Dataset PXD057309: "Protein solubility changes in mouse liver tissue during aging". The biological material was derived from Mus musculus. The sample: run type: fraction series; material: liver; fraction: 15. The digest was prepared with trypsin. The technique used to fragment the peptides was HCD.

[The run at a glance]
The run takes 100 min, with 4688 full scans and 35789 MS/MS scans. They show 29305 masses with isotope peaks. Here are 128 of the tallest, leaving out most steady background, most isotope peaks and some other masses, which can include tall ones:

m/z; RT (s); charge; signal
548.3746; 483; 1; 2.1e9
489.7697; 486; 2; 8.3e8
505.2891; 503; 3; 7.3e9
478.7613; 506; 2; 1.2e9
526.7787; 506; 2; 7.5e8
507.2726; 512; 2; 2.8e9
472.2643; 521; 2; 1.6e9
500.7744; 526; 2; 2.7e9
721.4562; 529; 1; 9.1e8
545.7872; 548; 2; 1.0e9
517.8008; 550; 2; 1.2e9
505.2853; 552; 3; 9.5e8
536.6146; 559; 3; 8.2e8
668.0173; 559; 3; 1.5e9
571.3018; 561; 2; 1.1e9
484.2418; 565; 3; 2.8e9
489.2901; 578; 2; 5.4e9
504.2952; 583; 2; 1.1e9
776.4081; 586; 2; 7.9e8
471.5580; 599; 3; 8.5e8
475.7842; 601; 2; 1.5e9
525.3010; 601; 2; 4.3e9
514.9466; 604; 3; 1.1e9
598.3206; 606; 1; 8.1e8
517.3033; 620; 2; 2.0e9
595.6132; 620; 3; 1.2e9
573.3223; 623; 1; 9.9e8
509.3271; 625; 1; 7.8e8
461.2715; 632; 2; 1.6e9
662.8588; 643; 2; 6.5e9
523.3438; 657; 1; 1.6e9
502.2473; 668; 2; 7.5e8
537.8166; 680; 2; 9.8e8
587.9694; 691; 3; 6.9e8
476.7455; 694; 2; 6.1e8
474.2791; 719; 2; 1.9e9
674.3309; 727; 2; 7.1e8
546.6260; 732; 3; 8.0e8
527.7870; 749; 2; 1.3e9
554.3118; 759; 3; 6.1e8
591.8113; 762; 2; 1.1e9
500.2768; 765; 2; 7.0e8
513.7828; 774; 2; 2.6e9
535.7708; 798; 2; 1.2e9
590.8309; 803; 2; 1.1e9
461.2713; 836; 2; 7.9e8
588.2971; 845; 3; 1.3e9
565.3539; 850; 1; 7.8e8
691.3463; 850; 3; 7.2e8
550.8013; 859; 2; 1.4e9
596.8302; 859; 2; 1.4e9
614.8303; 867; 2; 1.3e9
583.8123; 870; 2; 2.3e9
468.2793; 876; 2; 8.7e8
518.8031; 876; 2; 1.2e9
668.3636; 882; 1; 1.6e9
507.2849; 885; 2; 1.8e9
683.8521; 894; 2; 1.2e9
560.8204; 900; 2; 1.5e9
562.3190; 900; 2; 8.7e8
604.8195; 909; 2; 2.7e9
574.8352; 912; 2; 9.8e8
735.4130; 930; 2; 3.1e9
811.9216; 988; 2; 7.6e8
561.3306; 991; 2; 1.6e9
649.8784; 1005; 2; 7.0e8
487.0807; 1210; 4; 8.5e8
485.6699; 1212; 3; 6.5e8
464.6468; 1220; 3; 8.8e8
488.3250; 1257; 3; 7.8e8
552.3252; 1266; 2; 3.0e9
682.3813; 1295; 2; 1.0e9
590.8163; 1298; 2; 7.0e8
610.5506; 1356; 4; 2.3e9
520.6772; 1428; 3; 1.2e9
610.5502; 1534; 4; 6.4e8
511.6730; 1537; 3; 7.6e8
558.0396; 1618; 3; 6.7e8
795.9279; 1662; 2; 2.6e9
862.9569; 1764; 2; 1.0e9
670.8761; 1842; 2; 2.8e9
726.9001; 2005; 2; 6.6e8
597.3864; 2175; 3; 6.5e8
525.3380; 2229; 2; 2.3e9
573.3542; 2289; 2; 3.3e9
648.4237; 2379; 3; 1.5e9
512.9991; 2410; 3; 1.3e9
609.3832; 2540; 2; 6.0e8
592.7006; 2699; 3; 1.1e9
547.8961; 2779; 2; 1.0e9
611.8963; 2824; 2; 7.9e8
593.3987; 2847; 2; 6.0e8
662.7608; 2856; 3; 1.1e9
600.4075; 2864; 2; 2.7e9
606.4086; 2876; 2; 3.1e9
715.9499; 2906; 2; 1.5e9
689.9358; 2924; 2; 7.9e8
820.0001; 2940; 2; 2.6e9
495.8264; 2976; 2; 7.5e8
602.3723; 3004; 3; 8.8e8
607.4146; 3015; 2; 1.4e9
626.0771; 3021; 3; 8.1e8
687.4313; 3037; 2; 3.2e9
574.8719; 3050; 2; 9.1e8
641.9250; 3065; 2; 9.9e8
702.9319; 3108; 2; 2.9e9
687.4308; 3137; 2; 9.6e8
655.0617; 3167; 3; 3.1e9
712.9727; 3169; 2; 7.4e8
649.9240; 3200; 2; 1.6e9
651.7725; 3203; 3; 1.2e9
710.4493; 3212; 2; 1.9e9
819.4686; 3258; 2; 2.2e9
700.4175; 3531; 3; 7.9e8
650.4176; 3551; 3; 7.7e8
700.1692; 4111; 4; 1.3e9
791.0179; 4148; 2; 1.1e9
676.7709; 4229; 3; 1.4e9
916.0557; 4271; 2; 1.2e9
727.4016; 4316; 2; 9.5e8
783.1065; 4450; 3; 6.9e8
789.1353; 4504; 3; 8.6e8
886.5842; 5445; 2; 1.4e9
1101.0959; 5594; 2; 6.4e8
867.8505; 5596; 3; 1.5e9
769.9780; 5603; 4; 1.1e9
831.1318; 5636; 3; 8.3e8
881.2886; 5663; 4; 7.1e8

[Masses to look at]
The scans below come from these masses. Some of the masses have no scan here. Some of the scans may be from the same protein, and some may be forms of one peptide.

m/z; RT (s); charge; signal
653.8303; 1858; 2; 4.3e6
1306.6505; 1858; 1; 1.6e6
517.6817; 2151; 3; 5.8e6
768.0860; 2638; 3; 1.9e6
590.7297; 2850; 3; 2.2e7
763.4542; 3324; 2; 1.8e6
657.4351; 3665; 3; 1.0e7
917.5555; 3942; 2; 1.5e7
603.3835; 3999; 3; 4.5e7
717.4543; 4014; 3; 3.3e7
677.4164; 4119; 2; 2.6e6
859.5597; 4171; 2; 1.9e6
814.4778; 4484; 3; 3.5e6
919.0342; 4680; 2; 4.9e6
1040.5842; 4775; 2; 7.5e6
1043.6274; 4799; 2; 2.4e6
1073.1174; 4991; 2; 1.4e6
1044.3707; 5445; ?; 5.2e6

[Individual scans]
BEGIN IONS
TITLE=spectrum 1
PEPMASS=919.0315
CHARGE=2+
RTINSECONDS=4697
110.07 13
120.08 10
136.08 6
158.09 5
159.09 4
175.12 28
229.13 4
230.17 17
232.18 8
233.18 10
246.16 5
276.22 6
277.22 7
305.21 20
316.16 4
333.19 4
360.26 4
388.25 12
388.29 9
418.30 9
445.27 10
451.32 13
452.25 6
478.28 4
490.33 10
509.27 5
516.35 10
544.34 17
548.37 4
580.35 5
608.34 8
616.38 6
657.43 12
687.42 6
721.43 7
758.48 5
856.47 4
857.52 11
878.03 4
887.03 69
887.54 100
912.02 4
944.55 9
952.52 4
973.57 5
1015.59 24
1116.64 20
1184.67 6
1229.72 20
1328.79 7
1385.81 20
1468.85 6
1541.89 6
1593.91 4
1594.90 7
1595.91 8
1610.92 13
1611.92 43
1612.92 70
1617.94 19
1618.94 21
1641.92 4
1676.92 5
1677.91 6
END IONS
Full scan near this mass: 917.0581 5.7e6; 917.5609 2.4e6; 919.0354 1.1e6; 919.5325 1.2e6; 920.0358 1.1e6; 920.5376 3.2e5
Matched peaks: 158.09 (y1-NH3), 175.12 (y1), 229.13 (y2-NH3), 246.16 (y2), 305.21 (cleaved tag), 316.16 (y3-NH3), 333.19 (y3), 445.27 (b2-CH4SO), 452.25 (b1), 509.27 (b2), 544.34 (b3-CH4SO), 580.35 (a3), 608.34 (b3), 616.38 (y6), 657.43 (b4-CH4SO), 687.42 (y7), 721.43 (b4), 758.48 (b5-CH4SO), 857.52 (y9), 887.03 (prec-CH4SO^2+), 887.54 (prec-CH4SO^2+ iso1), 944.55 (y10), 973.57 (b8-CH4SO), 1015.59 (y11), 1116.64 (y12), 1229.72 (y13), 1328.79 (y14), 1385.81 (y15)
Top candidate: (+304.21)-M(+15.99)GVITASGLAGLLSAR (prob. 0.99)
Protein: MICOS complex subunit Mic27 (Apool, Q78IK4)

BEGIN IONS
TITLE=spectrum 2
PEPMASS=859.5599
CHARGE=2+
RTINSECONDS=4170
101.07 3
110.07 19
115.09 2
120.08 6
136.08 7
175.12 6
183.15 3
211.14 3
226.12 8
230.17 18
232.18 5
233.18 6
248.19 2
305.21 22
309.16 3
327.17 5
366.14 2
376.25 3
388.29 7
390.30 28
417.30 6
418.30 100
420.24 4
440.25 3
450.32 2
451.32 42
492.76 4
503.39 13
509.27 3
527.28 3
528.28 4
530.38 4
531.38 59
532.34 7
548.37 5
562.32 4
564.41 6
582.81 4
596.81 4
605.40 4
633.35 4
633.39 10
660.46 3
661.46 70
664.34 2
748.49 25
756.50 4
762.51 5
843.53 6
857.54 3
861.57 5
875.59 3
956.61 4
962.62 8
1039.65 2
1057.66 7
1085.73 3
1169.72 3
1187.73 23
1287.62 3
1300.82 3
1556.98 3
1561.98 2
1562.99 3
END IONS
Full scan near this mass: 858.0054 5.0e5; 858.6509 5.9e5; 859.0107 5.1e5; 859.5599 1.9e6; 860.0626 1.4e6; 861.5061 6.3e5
Matched peaks: 183.15 (int. PL-CO), 211.14 (int. PL), 305.21 (cleaved tag), 390.30 (a1), 418.30 (b1), 451.32 (y1), 532.34 (b2), 564.41 (y2), 605.40 (a3), 633.39 (b3), 661.46 (y3), 762.51 (y4), 843.53 (b5), 875.59 (y5), 956.61 (b6), 1039.65 (b7-H2O), 1057.66 (b7), 1085.73 (y7), 1300.82 (y9)
Top candidate: (+304.21)-INTPLLTPLK(+304.21) (prob. 0.99)
Protein: Ubiquitin carboxyl-terminal hydrolase 1 (Usp1, Q8BJQ2)

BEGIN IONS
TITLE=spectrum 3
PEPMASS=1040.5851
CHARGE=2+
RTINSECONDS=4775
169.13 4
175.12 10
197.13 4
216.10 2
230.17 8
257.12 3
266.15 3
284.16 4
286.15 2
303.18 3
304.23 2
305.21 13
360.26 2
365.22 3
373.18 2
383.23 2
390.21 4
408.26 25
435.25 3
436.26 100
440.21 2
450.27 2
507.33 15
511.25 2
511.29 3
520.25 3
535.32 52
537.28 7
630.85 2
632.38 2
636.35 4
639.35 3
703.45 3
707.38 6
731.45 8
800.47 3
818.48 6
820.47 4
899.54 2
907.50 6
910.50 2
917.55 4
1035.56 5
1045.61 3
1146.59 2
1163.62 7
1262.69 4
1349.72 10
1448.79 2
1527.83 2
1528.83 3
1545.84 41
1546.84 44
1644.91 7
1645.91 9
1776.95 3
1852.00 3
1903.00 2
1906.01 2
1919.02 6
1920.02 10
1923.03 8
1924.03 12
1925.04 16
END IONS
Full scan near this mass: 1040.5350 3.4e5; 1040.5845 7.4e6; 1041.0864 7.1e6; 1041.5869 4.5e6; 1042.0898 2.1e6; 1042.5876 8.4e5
Matched peaks: 169.13 (int. VP-CO), 175.12 (y1), 197.13 (int. VP), 216.10 (int. QS), 257.12 (int. QQ), 266.15 (int. PVS-H2O), 284.16 (int. PVS), 286.15 (y2-NH3), 303.18 (y2), 305.21 (cleaved tag), 373.18 (y3-NH3), 383.23 (int. VPVS), 390.21 (y3), 408.26 (a1), 436.26 (b1), 507.33 (a2), 511.29 (int. PVSVQ), 520.25 (y4-NH3), 535.32 (b2), 537.28 (y4), 632.38 (b3), 636.35 (y5), 639.35 (int. PVSVQQ), 703.45 (a4), 707.38 (y6), 731.45 (b4), 800.47 (b5-H2O), 818.48 (b5), 820.47 (y7), 899.54 (b6-H2O), 907.50 (y8), 917.55 (b6), 1035.56 (y9), 1045.61 (b7), 1146.59 (y10-NH3), 1163.62 (y10), 1262.69 (y11), 1349.72 (y12), 1448.79 (y13), 1527.83 (y14-H2O), 1528.83 (y14-NH3), 1545.84 (y14), 1546.84 (y14 iso1), 1644.91 (y15), 1645.91 (y15 iso1)
Top candidate: (+304.21)-MVPVSVQQSLAVFSQR (prob. 0.99)
Protein: Programmed cell death 6-interacting protein (Pdcd6ip, Q9WU78)

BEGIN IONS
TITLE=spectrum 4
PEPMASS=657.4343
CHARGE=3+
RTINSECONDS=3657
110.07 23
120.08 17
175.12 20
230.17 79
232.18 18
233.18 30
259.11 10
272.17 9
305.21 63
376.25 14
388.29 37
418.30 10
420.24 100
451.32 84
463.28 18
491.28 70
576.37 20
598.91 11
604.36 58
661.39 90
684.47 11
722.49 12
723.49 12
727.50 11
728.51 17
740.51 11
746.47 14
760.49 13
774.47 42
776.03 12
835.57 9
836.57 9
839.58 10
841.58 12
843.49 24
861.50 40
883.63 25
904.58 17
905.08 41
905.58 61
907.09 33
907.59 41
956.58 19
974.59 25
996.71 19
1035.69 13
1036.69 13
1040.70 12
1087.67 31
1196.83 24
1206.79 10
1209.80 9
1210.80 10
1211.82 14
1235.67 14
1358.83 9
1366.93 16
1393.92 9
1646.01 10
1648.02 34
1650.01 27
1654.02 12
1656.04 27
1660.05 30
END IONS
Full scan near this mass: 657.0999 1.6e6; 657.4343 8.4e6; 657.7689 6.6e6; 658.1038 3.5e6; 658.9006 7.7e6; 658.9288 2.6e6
Matched peaks: 305.21 (cleaved tag), 420.24 (b1), 451.32 (y1), 463.28 (a2), 491.28 (b2), 576.37 (a3), 598.91 (y5^2+), 604.36 (b3), 661.39 (b4), 740.51 (y8^2+), 746.47 (a5), 760.49 (b9^2+), 774.47 (b5), 776.03 (y9^2+), 843.49 (b6-H2O), 861.50 (b6), 883.63 (y2), 956.58 (b7-H2O), 974.59 (b7), 996.71 (y3), 1087.67 (b8), 1196.83 (y5), 1366.93 (y7)
Top candidate: (+304.21)-DAIGISLLK(+304.21)K(+304.21) (prob. 0.99)
Protein: N-acylneuraminate cytidylyltransferase (Cmas, Q99KK2)

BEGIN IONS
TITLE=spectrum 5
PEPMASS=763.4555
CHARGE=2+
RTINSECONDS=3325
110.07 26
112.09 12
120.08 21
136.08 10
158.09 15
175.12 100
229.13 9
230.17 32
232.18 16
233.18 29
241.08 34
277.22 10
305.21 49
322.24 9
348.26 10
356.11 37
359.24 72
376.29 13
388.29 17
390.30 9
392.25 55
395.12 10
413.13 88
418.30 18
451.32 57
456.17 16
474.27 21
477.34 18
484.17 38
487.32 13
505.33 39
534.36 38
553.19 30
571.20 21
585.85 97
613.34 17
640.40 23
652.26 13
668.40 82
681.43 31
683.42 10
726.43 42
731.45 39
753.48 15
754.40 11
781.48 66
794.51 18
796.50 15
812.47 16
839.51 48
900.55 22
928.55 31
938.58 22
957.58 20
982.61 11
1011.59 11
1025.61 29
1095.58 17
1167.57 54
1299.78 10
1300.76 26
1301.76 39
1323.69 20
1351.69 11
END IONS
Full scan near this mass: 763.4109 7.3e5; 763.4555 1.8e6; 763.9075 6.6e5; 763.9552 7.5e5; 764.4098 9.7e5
Matched peaks: 120.08 (immonium F), 136.08 (immonium Y), 305.21 (cleaved tag), 392.25 (b1), 451.32 (y1), 477.34 (a2), 487.32 (b2-H2O), 505.33 (b2), 534.36 (y2-CH4SO), 640.40 (a3), 668.40 (b3), 681.43 (y3-CH4SO), 731.45 (prec-CH4SO^2+), 753.48 (a4), 781.48 (b4), 794.51 (y4-CH4SO), 900.55 (a5), 928.55 (b5), 957.58 (y5-CH4SO), 1011.59 (b6-CH4SO)
Top candidate: (+304.21)-SIYLFM(+15.99)K(+304.21) (prob. 0.99)
Protein: MICOS complex subunit Mic27 (Apool, Q78IK4)

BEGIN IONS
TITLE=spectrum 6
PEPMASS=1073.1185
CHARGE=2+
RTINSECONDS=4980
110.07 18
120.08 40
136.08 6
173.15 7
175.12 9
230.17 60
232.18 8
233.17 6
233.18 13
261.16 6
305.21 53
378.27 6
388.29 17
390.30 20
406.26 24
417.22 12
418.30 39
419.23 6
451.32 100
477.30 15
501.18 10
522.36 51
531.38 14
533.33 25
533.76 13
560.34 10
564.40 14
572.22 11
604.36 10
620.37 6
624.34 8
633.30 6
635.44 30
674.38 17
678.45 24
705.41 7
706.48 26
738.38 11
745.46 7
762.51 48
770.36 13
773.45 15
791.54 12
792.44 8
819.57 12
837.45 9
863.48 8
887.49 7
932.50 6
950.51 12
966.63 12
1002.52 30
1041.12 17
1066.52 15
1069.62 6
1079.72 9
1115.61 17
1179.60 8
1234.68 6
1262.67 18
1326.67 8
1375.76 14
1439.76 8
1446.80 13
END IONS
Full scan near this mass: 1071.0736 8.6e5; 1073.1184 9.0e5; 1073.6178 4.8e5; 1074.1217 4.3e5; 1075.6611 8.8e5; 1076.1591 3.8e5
Matched peaks: 120.08 (immonium F), 305.21 (cleaved tag), 378.27 (a1), 406.26 (b1), 451.32 (y1), 477.30 (b2), 522.36 (y2), 560.34 (b3-CH4SO), 624.34 (b3), 635.44 (y3), 674.38 (b4-CH4SO), 706.48 (y4), 738.38 (b4), 773.45 (b5-CH4SO), 819.57 (y5), 837.45 (b5), 887.49 (b6-CH4SO), 966.63 (y6), 1002.52 (b7-CH4SO), 1041.12 (prec-CH4SO^2+), 1066.52 (b7), 1079.72 (y7), 1115.61 (b8-CH4SO), 1179.60 (b8), 1262.67 (b9-CH4SO), 1326.67 (b9), 1375.76 (b10-CH4SO), 1439.76 (b10), 1446.80 (b11-CH4SO)
Top candidate: (+304.21)-TAM(+15.99)NVNDLFLAIAK(+304.21) (prob. 0.99)
Protein: Ras-related protein Rab-5B (Rab5b, P61021)
Probably mixed in: (+304.21)-IDATSASMLASK(+304.21)FDVSGYPTIK(+304.21) [z=3] - 533.33 (b2), 564.40 (y2), 604.36 (b3), 705.41 (b4), 762.51 (y4), 792.44 (b5), 863.48 (b6), 950.51 (b7), 1069.62 (y7)

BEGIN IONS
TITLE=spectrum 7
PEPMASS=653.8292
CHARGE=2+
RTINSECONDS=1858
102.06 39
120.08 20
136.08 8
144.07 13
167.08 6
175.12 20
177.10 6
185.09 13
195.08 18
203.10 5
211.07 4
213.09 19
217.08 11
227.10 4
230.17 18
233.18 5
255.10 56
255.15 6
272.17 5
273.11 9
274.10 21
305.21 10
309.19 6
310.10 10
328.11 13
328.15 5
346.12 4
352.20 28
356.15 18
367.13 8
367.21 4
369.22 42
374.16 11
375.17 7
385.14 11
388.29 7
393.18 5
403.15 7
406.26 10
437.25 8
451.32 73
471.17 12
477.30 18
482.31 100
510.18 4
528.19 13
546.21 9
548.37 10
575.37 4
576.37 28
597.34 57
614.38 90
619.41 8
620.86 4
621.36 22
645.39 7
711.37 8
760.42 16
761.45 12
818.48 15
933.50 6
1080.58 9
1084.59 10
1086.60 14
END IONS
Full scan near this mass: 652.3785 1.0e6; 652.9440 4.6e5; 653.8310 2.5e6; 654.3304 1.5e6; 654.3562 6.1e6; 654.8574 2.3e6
Matched peaks: 102.06 (immonium E), 120.08 (immonium F), 136.08 (immonium Y), 144.07 (b1), 255.10 (b2-H2O), 273.11 (b2), 274.10 (int. TDG), 305.21 (cleaved tag), 328.11 (int. ETD-H2O), 346.12 (int. ETD), 356.15 (b3-H2O), 374.16 (b3), 403.15 (int. ETDG), 451.32 (y1), 471.17 (b4-H2O), 528.19 (b5-H2O), 546.21 (b5), 614.38 (y2), 761.45 (y3), 818.48 (y4), 933.50 (y5)
Top candidate: (+42.01)-TETDGFYK(+304.21) (prob. 0.99)
Protein: Caspase-6 (Casp6, O08738)

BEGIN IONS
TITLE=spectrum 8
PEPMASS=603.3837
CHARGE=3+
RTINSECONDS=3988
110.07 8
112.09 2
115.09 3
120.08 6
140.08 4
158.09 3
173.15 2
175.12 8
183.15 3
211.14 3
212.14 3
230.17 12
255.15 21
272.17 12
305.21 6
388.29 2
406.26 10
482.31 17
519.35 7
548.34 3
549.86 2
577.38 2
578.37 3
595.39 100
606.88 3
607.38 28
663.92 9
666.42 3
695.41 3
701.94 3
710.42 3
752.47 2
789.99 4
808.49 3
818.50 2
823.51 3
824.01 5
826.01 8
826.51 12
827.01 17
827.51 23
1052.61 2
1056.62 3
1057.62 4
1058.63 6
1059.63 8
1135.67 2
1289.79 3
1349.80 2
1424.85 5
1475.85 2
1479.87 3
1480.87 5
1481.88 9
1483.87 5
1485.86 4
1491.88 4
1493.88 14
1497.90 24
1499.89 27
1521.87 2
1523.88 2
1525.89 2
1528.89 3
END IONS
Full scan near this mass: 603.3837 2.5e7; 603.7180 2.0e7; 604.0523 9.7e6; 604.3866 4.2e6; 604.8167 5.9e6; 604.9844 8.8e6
Matched peaks: 112.09 (immonium R-NH3), 120.08 (immonium F), 158.09 (y1-NH3), 175.12 (y1), 183.15 (int. LP-CO), 211.14 (int. LP), 255.15 (y2-NH3), 272.17 (y2), 305.21 (cleaved tag), 406.26 (b1), 482.31 (y4), 519.35 (b2), 548.34 (int. K(+304.21)D), 549.86 (b4^2+), 578.37 (y5-NH3), 595.39 (y5), 607.38 (b5^2+), 663.92 (b6^2+), 666.42 (b3), 695.41 (int. FK(+304.21)D), 701.94 (y9^2+), 710.42 (y6), 808.49 (int. IFK(+304.21)D), 1289.79 (y8)
Top candidate: (+304.21)-TIFK(+304.21)DLPLPR (prob. 0.99)
Protein: Enoyl-[acyl-carrier-protein] reductase, mitochondrial (Mecr, Q9DCS3)

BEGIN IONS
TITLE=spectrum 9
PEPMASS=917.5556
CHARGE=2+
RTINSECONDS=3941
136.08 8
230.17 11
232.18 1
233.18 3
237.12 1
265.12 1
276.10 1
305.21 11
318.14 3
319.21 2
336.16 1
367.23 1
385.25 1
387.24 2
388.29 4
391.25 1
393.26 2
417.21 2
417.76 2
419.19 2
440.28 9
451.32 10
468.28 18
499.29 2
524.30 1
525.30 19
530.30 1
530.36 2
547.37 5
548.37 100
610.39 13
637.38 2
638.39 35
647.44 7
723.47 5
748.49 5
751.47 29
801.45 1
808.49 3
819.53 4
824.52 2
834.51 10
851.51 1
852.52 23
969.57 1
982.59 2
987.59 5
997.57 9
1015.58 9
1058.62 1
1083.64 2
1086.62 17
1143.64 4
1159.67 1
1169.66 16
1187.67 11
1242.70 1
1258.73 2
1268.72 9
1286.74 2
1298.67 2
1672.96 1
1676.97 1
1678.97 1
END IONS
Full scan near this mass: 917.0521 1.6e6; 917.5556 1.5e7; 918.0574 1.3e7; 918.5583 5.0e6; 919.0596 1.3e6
Matched peaks: 136.08 (immonium Y), 237.12 (int. TY-CO), 265.12 (int. TY), 305.21 (cleaved tag), 318.14 (int. TYA-H2O), 336.16 (int. TYA), 385.25 (int. GLLT), 440.28 (a1), 451.32 (y1), 468.28 (b1), 525.30 (b2), 530.36 (y2-H2O), 548.37 (y2), 610.39 (a3), 638.39 (b3), 647.44 (y3), 723.47 (a4), 748.49 (y4), 751.47 (b4), 819.53 (y5), 824.52 (a5), 834.51 (b5-H2O), 852.52 (b5), 982.59 (y6), 987.59 (a6), 997.57 (b6-H2O), 1015.58 (b6), 1058.62 (a7), 1083.64 (y7), 1086.62 (b7), 1159.67 (a8), 1169.66 (b8-H2O), 1187.67 (b8), 1258.73 (a9), 1268.72 (b9-H2O), 1286.74 (b9)
Top candidate: (+304.21)-YGLLTYATVPK(+304.21) (prob. 0.99)
Protein: Complement C2 (Gm20547, B8JJN0)

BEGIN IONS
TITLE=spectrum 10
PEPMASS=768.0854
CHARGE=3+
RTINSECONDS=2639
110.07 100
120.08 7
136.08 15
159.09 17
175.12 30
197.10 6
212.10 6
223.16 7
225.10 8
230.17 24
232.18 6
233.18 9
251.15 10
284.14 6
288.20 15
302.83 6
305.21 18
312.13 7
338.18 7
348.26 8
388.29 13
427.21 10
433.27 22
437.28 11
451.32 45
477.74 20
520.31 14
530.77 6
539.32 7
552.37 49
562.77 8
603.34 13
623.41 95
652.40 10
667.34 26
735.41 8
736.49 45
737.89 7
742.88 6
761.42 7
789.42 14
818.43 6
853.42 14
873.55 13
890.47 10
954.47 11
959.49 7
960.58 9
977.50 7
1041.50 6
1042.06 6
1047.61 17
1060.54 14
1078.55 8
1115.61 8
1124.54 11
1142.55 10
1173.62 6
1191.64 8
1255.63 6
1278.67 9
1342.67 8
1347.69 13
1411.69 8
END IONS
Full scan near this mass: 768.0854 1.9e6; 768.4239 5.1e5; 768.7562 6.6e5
Matched peaks: 110.07 (immonium H), 159.09 (immonium W), 197.10 (int. SH-CO), 223.16 (int. HL-CO), 225.10 (int. SH), 251.15 (int. HL), 305.21 (cleaved tag), 312.13 (int. SSH), 338.18 (int. SHL), 433.27 (b1), 437.28 (y5^2+), 451.32 (y1), 520.31 (b2), 552.37 (y2), 603.34 (b3-CH4SO), 623.41 (y3), 667.34 (b3), 736.49 (y4), 789.42 (b4-CH4SO), 853.42 (b4), 873.55 (y5), 890.47 (b5-CH4SO), 954.47 (b5), 960.58 (y6), 977.50 (b6-CH4SO), 1041.50 (b6), 1047.61 (y7), 1078.55 (b7-CH4SO), 1124.54 (b7-H2O), 1142.55 (b7), 1191.64 (b8-CH4SO), 1255.63 (b8), 1278.67 (b9-CH4SO), 1342.67 (b9), 1411.69 (b10-H2O)
Top candidate: (+304.21)-QSM(+15.99)WTSTISSHLATK(+304.21) (prob. 0.99)
Protein: Dihydropteridine reductase (Qdpr, Q8BVI4)

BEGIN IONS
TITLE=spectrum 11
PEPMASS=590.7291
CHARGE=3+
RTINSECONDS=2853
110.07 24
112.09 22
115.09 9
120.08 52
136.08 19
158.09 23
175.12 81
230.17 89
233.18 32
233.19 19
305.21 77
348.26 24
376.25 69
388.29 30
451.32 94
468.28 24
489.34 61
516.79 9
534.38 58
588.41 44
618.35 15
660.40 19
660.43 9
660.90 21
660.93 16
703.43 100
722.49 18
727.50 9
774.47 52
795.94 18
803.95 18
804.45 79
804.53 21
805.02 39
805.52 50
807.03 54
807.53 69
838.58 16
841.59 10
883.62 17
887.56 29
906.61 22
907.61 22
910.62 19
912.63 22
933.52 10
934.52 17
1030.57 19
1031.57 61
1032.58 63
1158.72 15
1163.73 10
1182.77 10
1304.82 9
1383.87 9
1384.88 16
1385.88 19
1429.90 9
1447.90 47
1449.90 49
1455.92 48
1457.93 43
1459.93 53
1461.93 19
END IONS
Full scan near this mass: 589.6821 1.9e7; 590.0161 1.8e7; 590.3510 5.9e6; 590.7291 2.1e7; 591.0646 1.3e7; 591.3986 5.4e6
Matched peaks: 305.21 (cleaved tag), 348.26 (a1), 376.25 (b1), 451.32 (y1), 489.34 (b2), 534.38 (y4^2+), 588.41 (b3), 660.43 (b7^2+), 703.43 (b4), 774.47 (b5), 883.62 (y2), 887.56 (b6), 1182.77 (y5)
Top candidate: (+304.21)-ALVDALK(+304.21)K(+304.21) (prob. 0.99)
Protein: Antiviral innate immune response receptor RIG-I (Rigi, Q6Q899)

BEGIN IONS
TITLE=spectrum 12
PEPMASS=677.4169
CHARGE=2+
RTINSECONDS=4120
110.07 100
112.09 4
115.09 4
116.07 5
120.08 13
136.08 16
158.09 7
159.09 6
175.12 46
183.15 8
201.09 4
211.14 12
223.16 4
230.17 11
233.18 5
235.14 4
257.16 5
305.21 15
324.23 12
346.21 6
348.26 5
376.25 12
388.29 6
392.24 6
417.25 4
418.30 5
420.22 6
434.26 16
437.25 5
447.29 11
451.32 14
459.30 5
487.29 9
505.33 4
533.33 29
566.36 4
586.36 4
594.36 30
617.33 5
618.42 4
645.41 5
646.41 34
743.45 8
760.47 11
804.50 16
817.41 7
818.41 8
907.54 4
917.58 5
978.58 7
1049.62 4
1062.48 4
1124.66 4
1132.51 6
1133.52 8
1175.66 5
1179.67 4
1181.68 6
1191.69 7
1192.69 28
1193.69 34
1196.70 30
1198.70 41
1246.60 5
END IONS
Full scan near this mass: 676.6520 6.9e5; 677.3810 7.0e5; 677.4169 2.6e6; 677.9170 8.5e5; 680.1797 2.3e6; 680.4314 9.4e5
Matched peaks: 112.09 (immonium R-NH3), 120.08 (immonium F), 136.08 (immonium Y), 158.09 (y1-NH3), 175.12 (y1), 257.16 (y2-NH3), 305.21 (cleaved tag), 324.23 (int. PLL), 348.26 (a1), 376.25 (b1), 420.22 (y3-NH3), 437.25 (y3), 447.29 (b2), 487.29 (int. PLLY), 566.36 (a3), 586.36 (int. PLLYV), 594.36 (b3), 743.45 (y6-NH3), 760.47 (y6), 804.50 (b5), 907.54 (y7), 917.58 (b6), 978.58 (y8)
Top candidate: (+304.21)-AAFPLLYVR (prob. 0.99)
Protein: eEF1A lysine and N-terminal methyltransferase (Mettl13, Q91YR5)

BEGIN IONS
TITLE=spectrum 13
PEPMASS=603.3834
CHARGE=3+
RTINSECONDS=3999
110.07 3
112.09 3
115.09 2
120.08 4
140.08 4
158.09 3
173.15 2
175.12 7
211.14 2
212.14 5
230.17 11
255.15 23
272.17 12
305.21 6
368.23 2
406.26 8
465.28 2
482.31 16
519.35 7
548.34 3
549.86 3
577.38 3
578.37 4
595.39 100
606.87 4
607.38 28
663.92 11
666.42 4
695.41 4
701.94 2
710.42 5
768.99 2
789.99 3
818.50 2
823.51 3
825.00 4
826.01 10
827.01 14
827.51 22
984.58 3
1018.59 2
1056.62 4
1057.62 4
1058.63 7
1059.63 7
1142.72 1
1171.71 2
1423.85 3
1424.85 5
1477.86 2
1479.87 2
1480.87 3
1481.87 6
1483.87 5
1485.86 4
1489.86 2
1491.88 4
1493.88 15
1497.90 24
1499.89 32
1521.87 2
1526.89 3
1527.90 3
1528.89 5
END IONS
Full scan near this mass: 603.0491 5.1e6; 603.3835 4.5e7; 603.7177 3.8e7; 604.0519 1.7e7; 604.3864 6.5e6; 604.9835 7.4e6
The same precursor as scan 8 and at about the same time. The peaks in common include that scan's b5^2+, b6^2+, y1, y2, y4, y5, y6 and y9^2+.
Matched peaks: 112.09 (immonium R-NH3), 120.08 (immonium F), 158.09 (y1-NH3), 175.12 (y1), 211.14 (int. LP), 255.15 (y2-NH3), 272.17 (y2), 305.21 (cleaved tag), 368.23 (y3-NH3), 406.26 (b1), 465.28 (y4-NH3), 482.31 (y4), 519.35 (b2), 548.34 (int. K(+304.21)D), 549.86 (b4^2+), 578.37 (y5-NH3), 595.39 (y5), 607.38 (b5^2+), 663.92 (b6^2+), 666.42 (b3), 695.41 (int. FK(+304.21)D), 701.94 (y9^2+), 710.42 (y6), 768.99 (b8^2+), 1142.72 (y7)
Top candidate: (+304.21)-TIFK(+304.21)DLPLPR (prob. 0.99)
Protein: Enoyl-[acyl-carrier-protein] reductase, mitochondrial (Mecr, Q9DCS3)

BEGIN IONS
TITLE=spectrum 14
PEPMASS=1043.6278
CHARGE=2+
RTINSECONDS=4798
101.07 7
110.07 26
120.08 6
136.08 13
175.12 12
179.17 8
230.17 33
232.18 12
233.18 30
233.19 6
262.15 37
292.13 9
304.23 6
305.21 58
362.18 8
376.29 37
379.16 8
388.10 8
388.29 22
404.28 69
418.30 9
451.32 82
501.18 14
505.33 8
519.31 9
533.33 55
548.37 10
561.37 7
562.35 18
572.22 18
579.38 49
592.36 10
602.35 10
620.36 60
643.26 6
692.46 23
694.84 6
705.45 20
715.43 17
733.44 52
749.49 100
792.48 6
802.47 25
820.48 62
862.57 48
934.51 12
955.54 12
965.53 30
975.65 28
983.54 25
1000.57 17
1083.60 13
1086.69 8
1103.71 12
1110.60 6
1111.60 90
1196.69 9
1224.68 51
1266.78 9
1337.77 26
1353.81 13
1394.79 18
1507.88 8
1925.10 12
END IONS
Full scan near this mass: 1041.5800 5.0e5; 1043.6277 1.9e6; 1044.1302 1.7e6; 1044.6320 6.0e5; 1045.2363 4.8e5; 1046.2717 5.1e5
Matched peaks: 101.07 (immonium Q), 136.08 (immonium Y), 292.13 (int. YQ), 305.21 (cleaved tag), 376.29 (a1), 379.16 (int. SYQ), 404.28 (b1), 451.32 (y1), 505.33 (a2), 533.33 (b2), 561.37 (y2-H2O), 562.35 (y2-NH3), 579.38 (y2), 592.36 (a3), 602.35 (b3-H2O), 620.36 (b3), 692.46 (y3), 705.45 (a4), 715.43 (b4-H2O), 733.44 (b4), 749.49 (y4), 792.48 (a5), 802.47 (b5-H2O), 820.48 (b5), 862.57 (y5), 955.54 (a6), 965.53 (b6-H2O), 975.65 (y6), 983.54 (b6), 1083.60 (a7), 1086.69 (y7-NH3), 1103.71 (y7), 1111.60 (b7), 1196.69 (a8), 1224.68 (b8), 1266.78 (y8), 1337.77 (b9), 1353.81 (y9), 1394.79 (b10), 1507.88 (b11)
Top candidate: (+304.21)-VESLSYQLLGLQK(+304.21) (prob. 0.99)
Protein: Lamin-B2 (Lmnb2, P21619)

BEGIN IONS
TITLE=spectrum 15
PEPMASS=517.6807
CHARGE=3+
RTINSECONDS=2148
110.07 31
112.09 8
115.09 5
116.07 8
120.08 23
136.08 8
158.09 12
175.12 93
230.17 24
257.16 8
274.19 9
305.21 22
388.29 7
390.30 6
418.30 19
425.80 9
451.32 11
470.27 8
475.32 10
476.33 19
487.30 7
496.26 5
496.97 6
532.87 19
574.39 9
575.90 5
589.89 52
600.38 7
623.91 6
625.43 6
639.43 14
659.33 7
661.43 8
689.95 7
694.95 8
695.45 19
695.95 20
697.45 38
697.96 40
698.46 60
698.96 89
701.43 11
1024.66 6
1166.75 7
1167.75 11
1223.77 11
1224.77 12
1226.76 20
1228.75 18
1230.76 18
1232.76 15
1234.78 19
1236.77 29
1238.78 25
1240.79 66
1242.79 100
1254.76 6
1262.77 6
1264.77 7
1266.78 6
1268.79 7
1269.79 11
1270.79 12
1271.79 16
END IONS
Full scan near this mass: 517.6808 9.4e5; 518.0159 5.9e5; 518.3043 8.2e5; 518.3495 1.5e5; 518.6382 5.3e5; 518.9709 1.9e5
Matched peaks: 112.09 (immonium R-NH3), 158.09 (y1-NH3), 175.12 (y1), 257.16 (y2-NH3), 274.19 (y2), 305.21 (cleaved tag), 390.30 (a1), 418.30 (b1), 425.80 (b2^2+), 470.27 (y4-NH3), 476.33 (b3^2+), 487.30 (y4), 532.87 (b4^2+), 589.89 (b5^2+), 600.38 (y5), 639.43 (b6^2+), 701.43 (y6)
Top candidate: (+304.21)-LK(+304.21)TINVVR (prob. 0.99)
Protein: Enoyl-[acyl-carrier-protein] reductase, mitochondrial (Mecr, Q9DCS3)

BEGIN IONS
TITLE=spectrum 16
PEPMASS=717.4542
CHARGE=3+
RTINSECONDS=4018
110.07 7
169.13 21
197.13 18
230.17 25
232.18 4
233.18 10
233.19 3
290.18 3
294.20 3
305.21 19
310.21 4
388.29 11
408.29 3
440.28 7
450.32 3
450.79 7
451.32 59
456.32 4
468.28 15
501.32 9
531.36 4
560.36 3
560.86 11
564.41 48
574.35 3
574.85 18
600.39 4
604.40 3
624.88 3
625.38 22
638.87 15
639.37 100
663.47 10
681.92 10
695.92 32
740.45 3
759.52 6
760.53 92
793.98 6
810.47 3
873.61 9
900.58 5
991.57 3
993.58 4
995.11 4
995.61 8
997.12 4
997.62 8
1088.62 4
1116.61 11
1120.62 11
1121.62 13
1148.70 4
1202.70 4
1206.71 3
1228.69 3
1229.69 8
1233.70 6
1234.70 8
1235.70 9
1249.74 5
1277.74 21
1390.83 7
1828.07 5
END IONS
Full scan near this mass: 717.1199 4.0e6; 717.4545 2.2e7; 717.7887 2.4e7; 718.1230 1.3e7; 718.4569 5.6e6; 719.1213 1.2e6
Matched peaks: 169.13 (int. PV-CO), 197.13 (int. PV), 305.21 (cleaved tag), 310.21 (int. IPV), 440.28 (a1), 450.79 (b2^2+), 451.32 (y1), 468.28 (b1), 501.32 (b3^2+), 564.41 (y2), 574.85 (b4^2+), 639.37 (b5^2+), 663.47 (y3), 695.92 (b6^2+), 760.53 (y4), 793.98 (b8^2+), 810.47 (int. K(+304.21)TFE), 873.61 (y5), 900.58 (b2), 1148.70 (b4), 1249.74 (a5), 1277.74 (b5), 1390.83 (b6)
Top candidate: (+304.21)-YK(+304.21)TFEIPVIK(+304.21) (prob. 0.99)
Protein: Antiviral innate immune response receptor RIG-I (Rigi, Q6Q899)

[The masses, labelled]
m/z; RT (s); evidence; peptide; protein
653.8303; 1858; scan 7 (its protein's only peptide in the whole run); (+42.01)-TETDGFYK(+304.21); Casp6 (rests on one peptide)
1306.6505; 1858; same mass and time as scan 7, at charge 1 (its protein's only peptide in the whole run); (+42.01)-TETDGFYK(+304.21); Casp6 (rests on one peptide)
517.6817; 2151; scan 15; (+304.21)-LK(+304.21)TINVVR; Mecr
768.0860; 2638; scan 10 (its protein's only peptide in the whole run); (+304.21)-QSM(+15.99)WTSTISSHLATK(+304.21); Qdpr (rests on one peptide)
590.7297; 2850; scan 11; (+304.21)-ALVDALK(+304.21)K(+304.21); Rigi
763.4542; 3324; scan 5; (+304.21)-SIYLFM(+15.99)K(+304.21); Apool
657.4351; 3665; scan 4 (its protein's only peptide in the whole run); (+304.21)-DAIGISLLK(+304.21)K(+304.21); Cmas (rests on one peptide)
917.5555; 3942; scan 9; (+304.21)-YGLLTYATVPK(+304.21); Complement C2 (B8JJN0)
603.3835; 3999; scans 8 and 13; (+304.21)-TIFK(+304.21)DLPLPR; Mecr
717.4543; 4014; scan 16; (+304.21)-YK(+304.21)TFEIPVIK(+304.21); Rigi
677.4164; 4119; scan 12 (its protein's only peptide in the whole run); (+304.21)-AAFPLLYVR; Mettl13 (rests on one peptide)
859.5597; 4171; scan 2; (+304.21)-INTPLLTPLK(+304.21); Usp1
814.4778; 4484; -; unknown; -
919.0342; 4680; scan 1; (+304.21)-M(+15.99)GVITASGLAGLLSAR; Apool
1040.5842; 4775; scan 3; (+304.21)-MVPVSVQQSLAVFSQR; Pdcd6ip
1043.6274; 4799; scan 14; (+304.21)-VESLSYQLLGLQK(+304.21); Lmnb2
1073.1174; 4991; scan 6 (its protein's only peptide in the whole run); (+304.21)-TAM(+15.99)NVNDLFLAIAK(+304.21); Rab5b (rests on one peptide)
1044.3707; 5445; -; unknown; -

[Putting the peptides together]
- Scans 1 and 5: 2 peptides of MICOS complex subunit Mic27 (Apool, Q78IK4). These scans cover residues 81-87 and 115-130 of its 265 residues.
- Scans 8, 13 and 15: 2 peptides of Enoyl-[acyl-carrier-protein] reductase, mitochondrial (Mecr, Q9DCS3). These scans cover residues 209-216 and 249-258 of its 373 residues.
- Scans 11 and 16: 2 peptides of Antiviral innate immune response receptor RIG-I (Rigi, Q6Q899). These scans cover residues 639-646 and 880-889 of its 926 residues.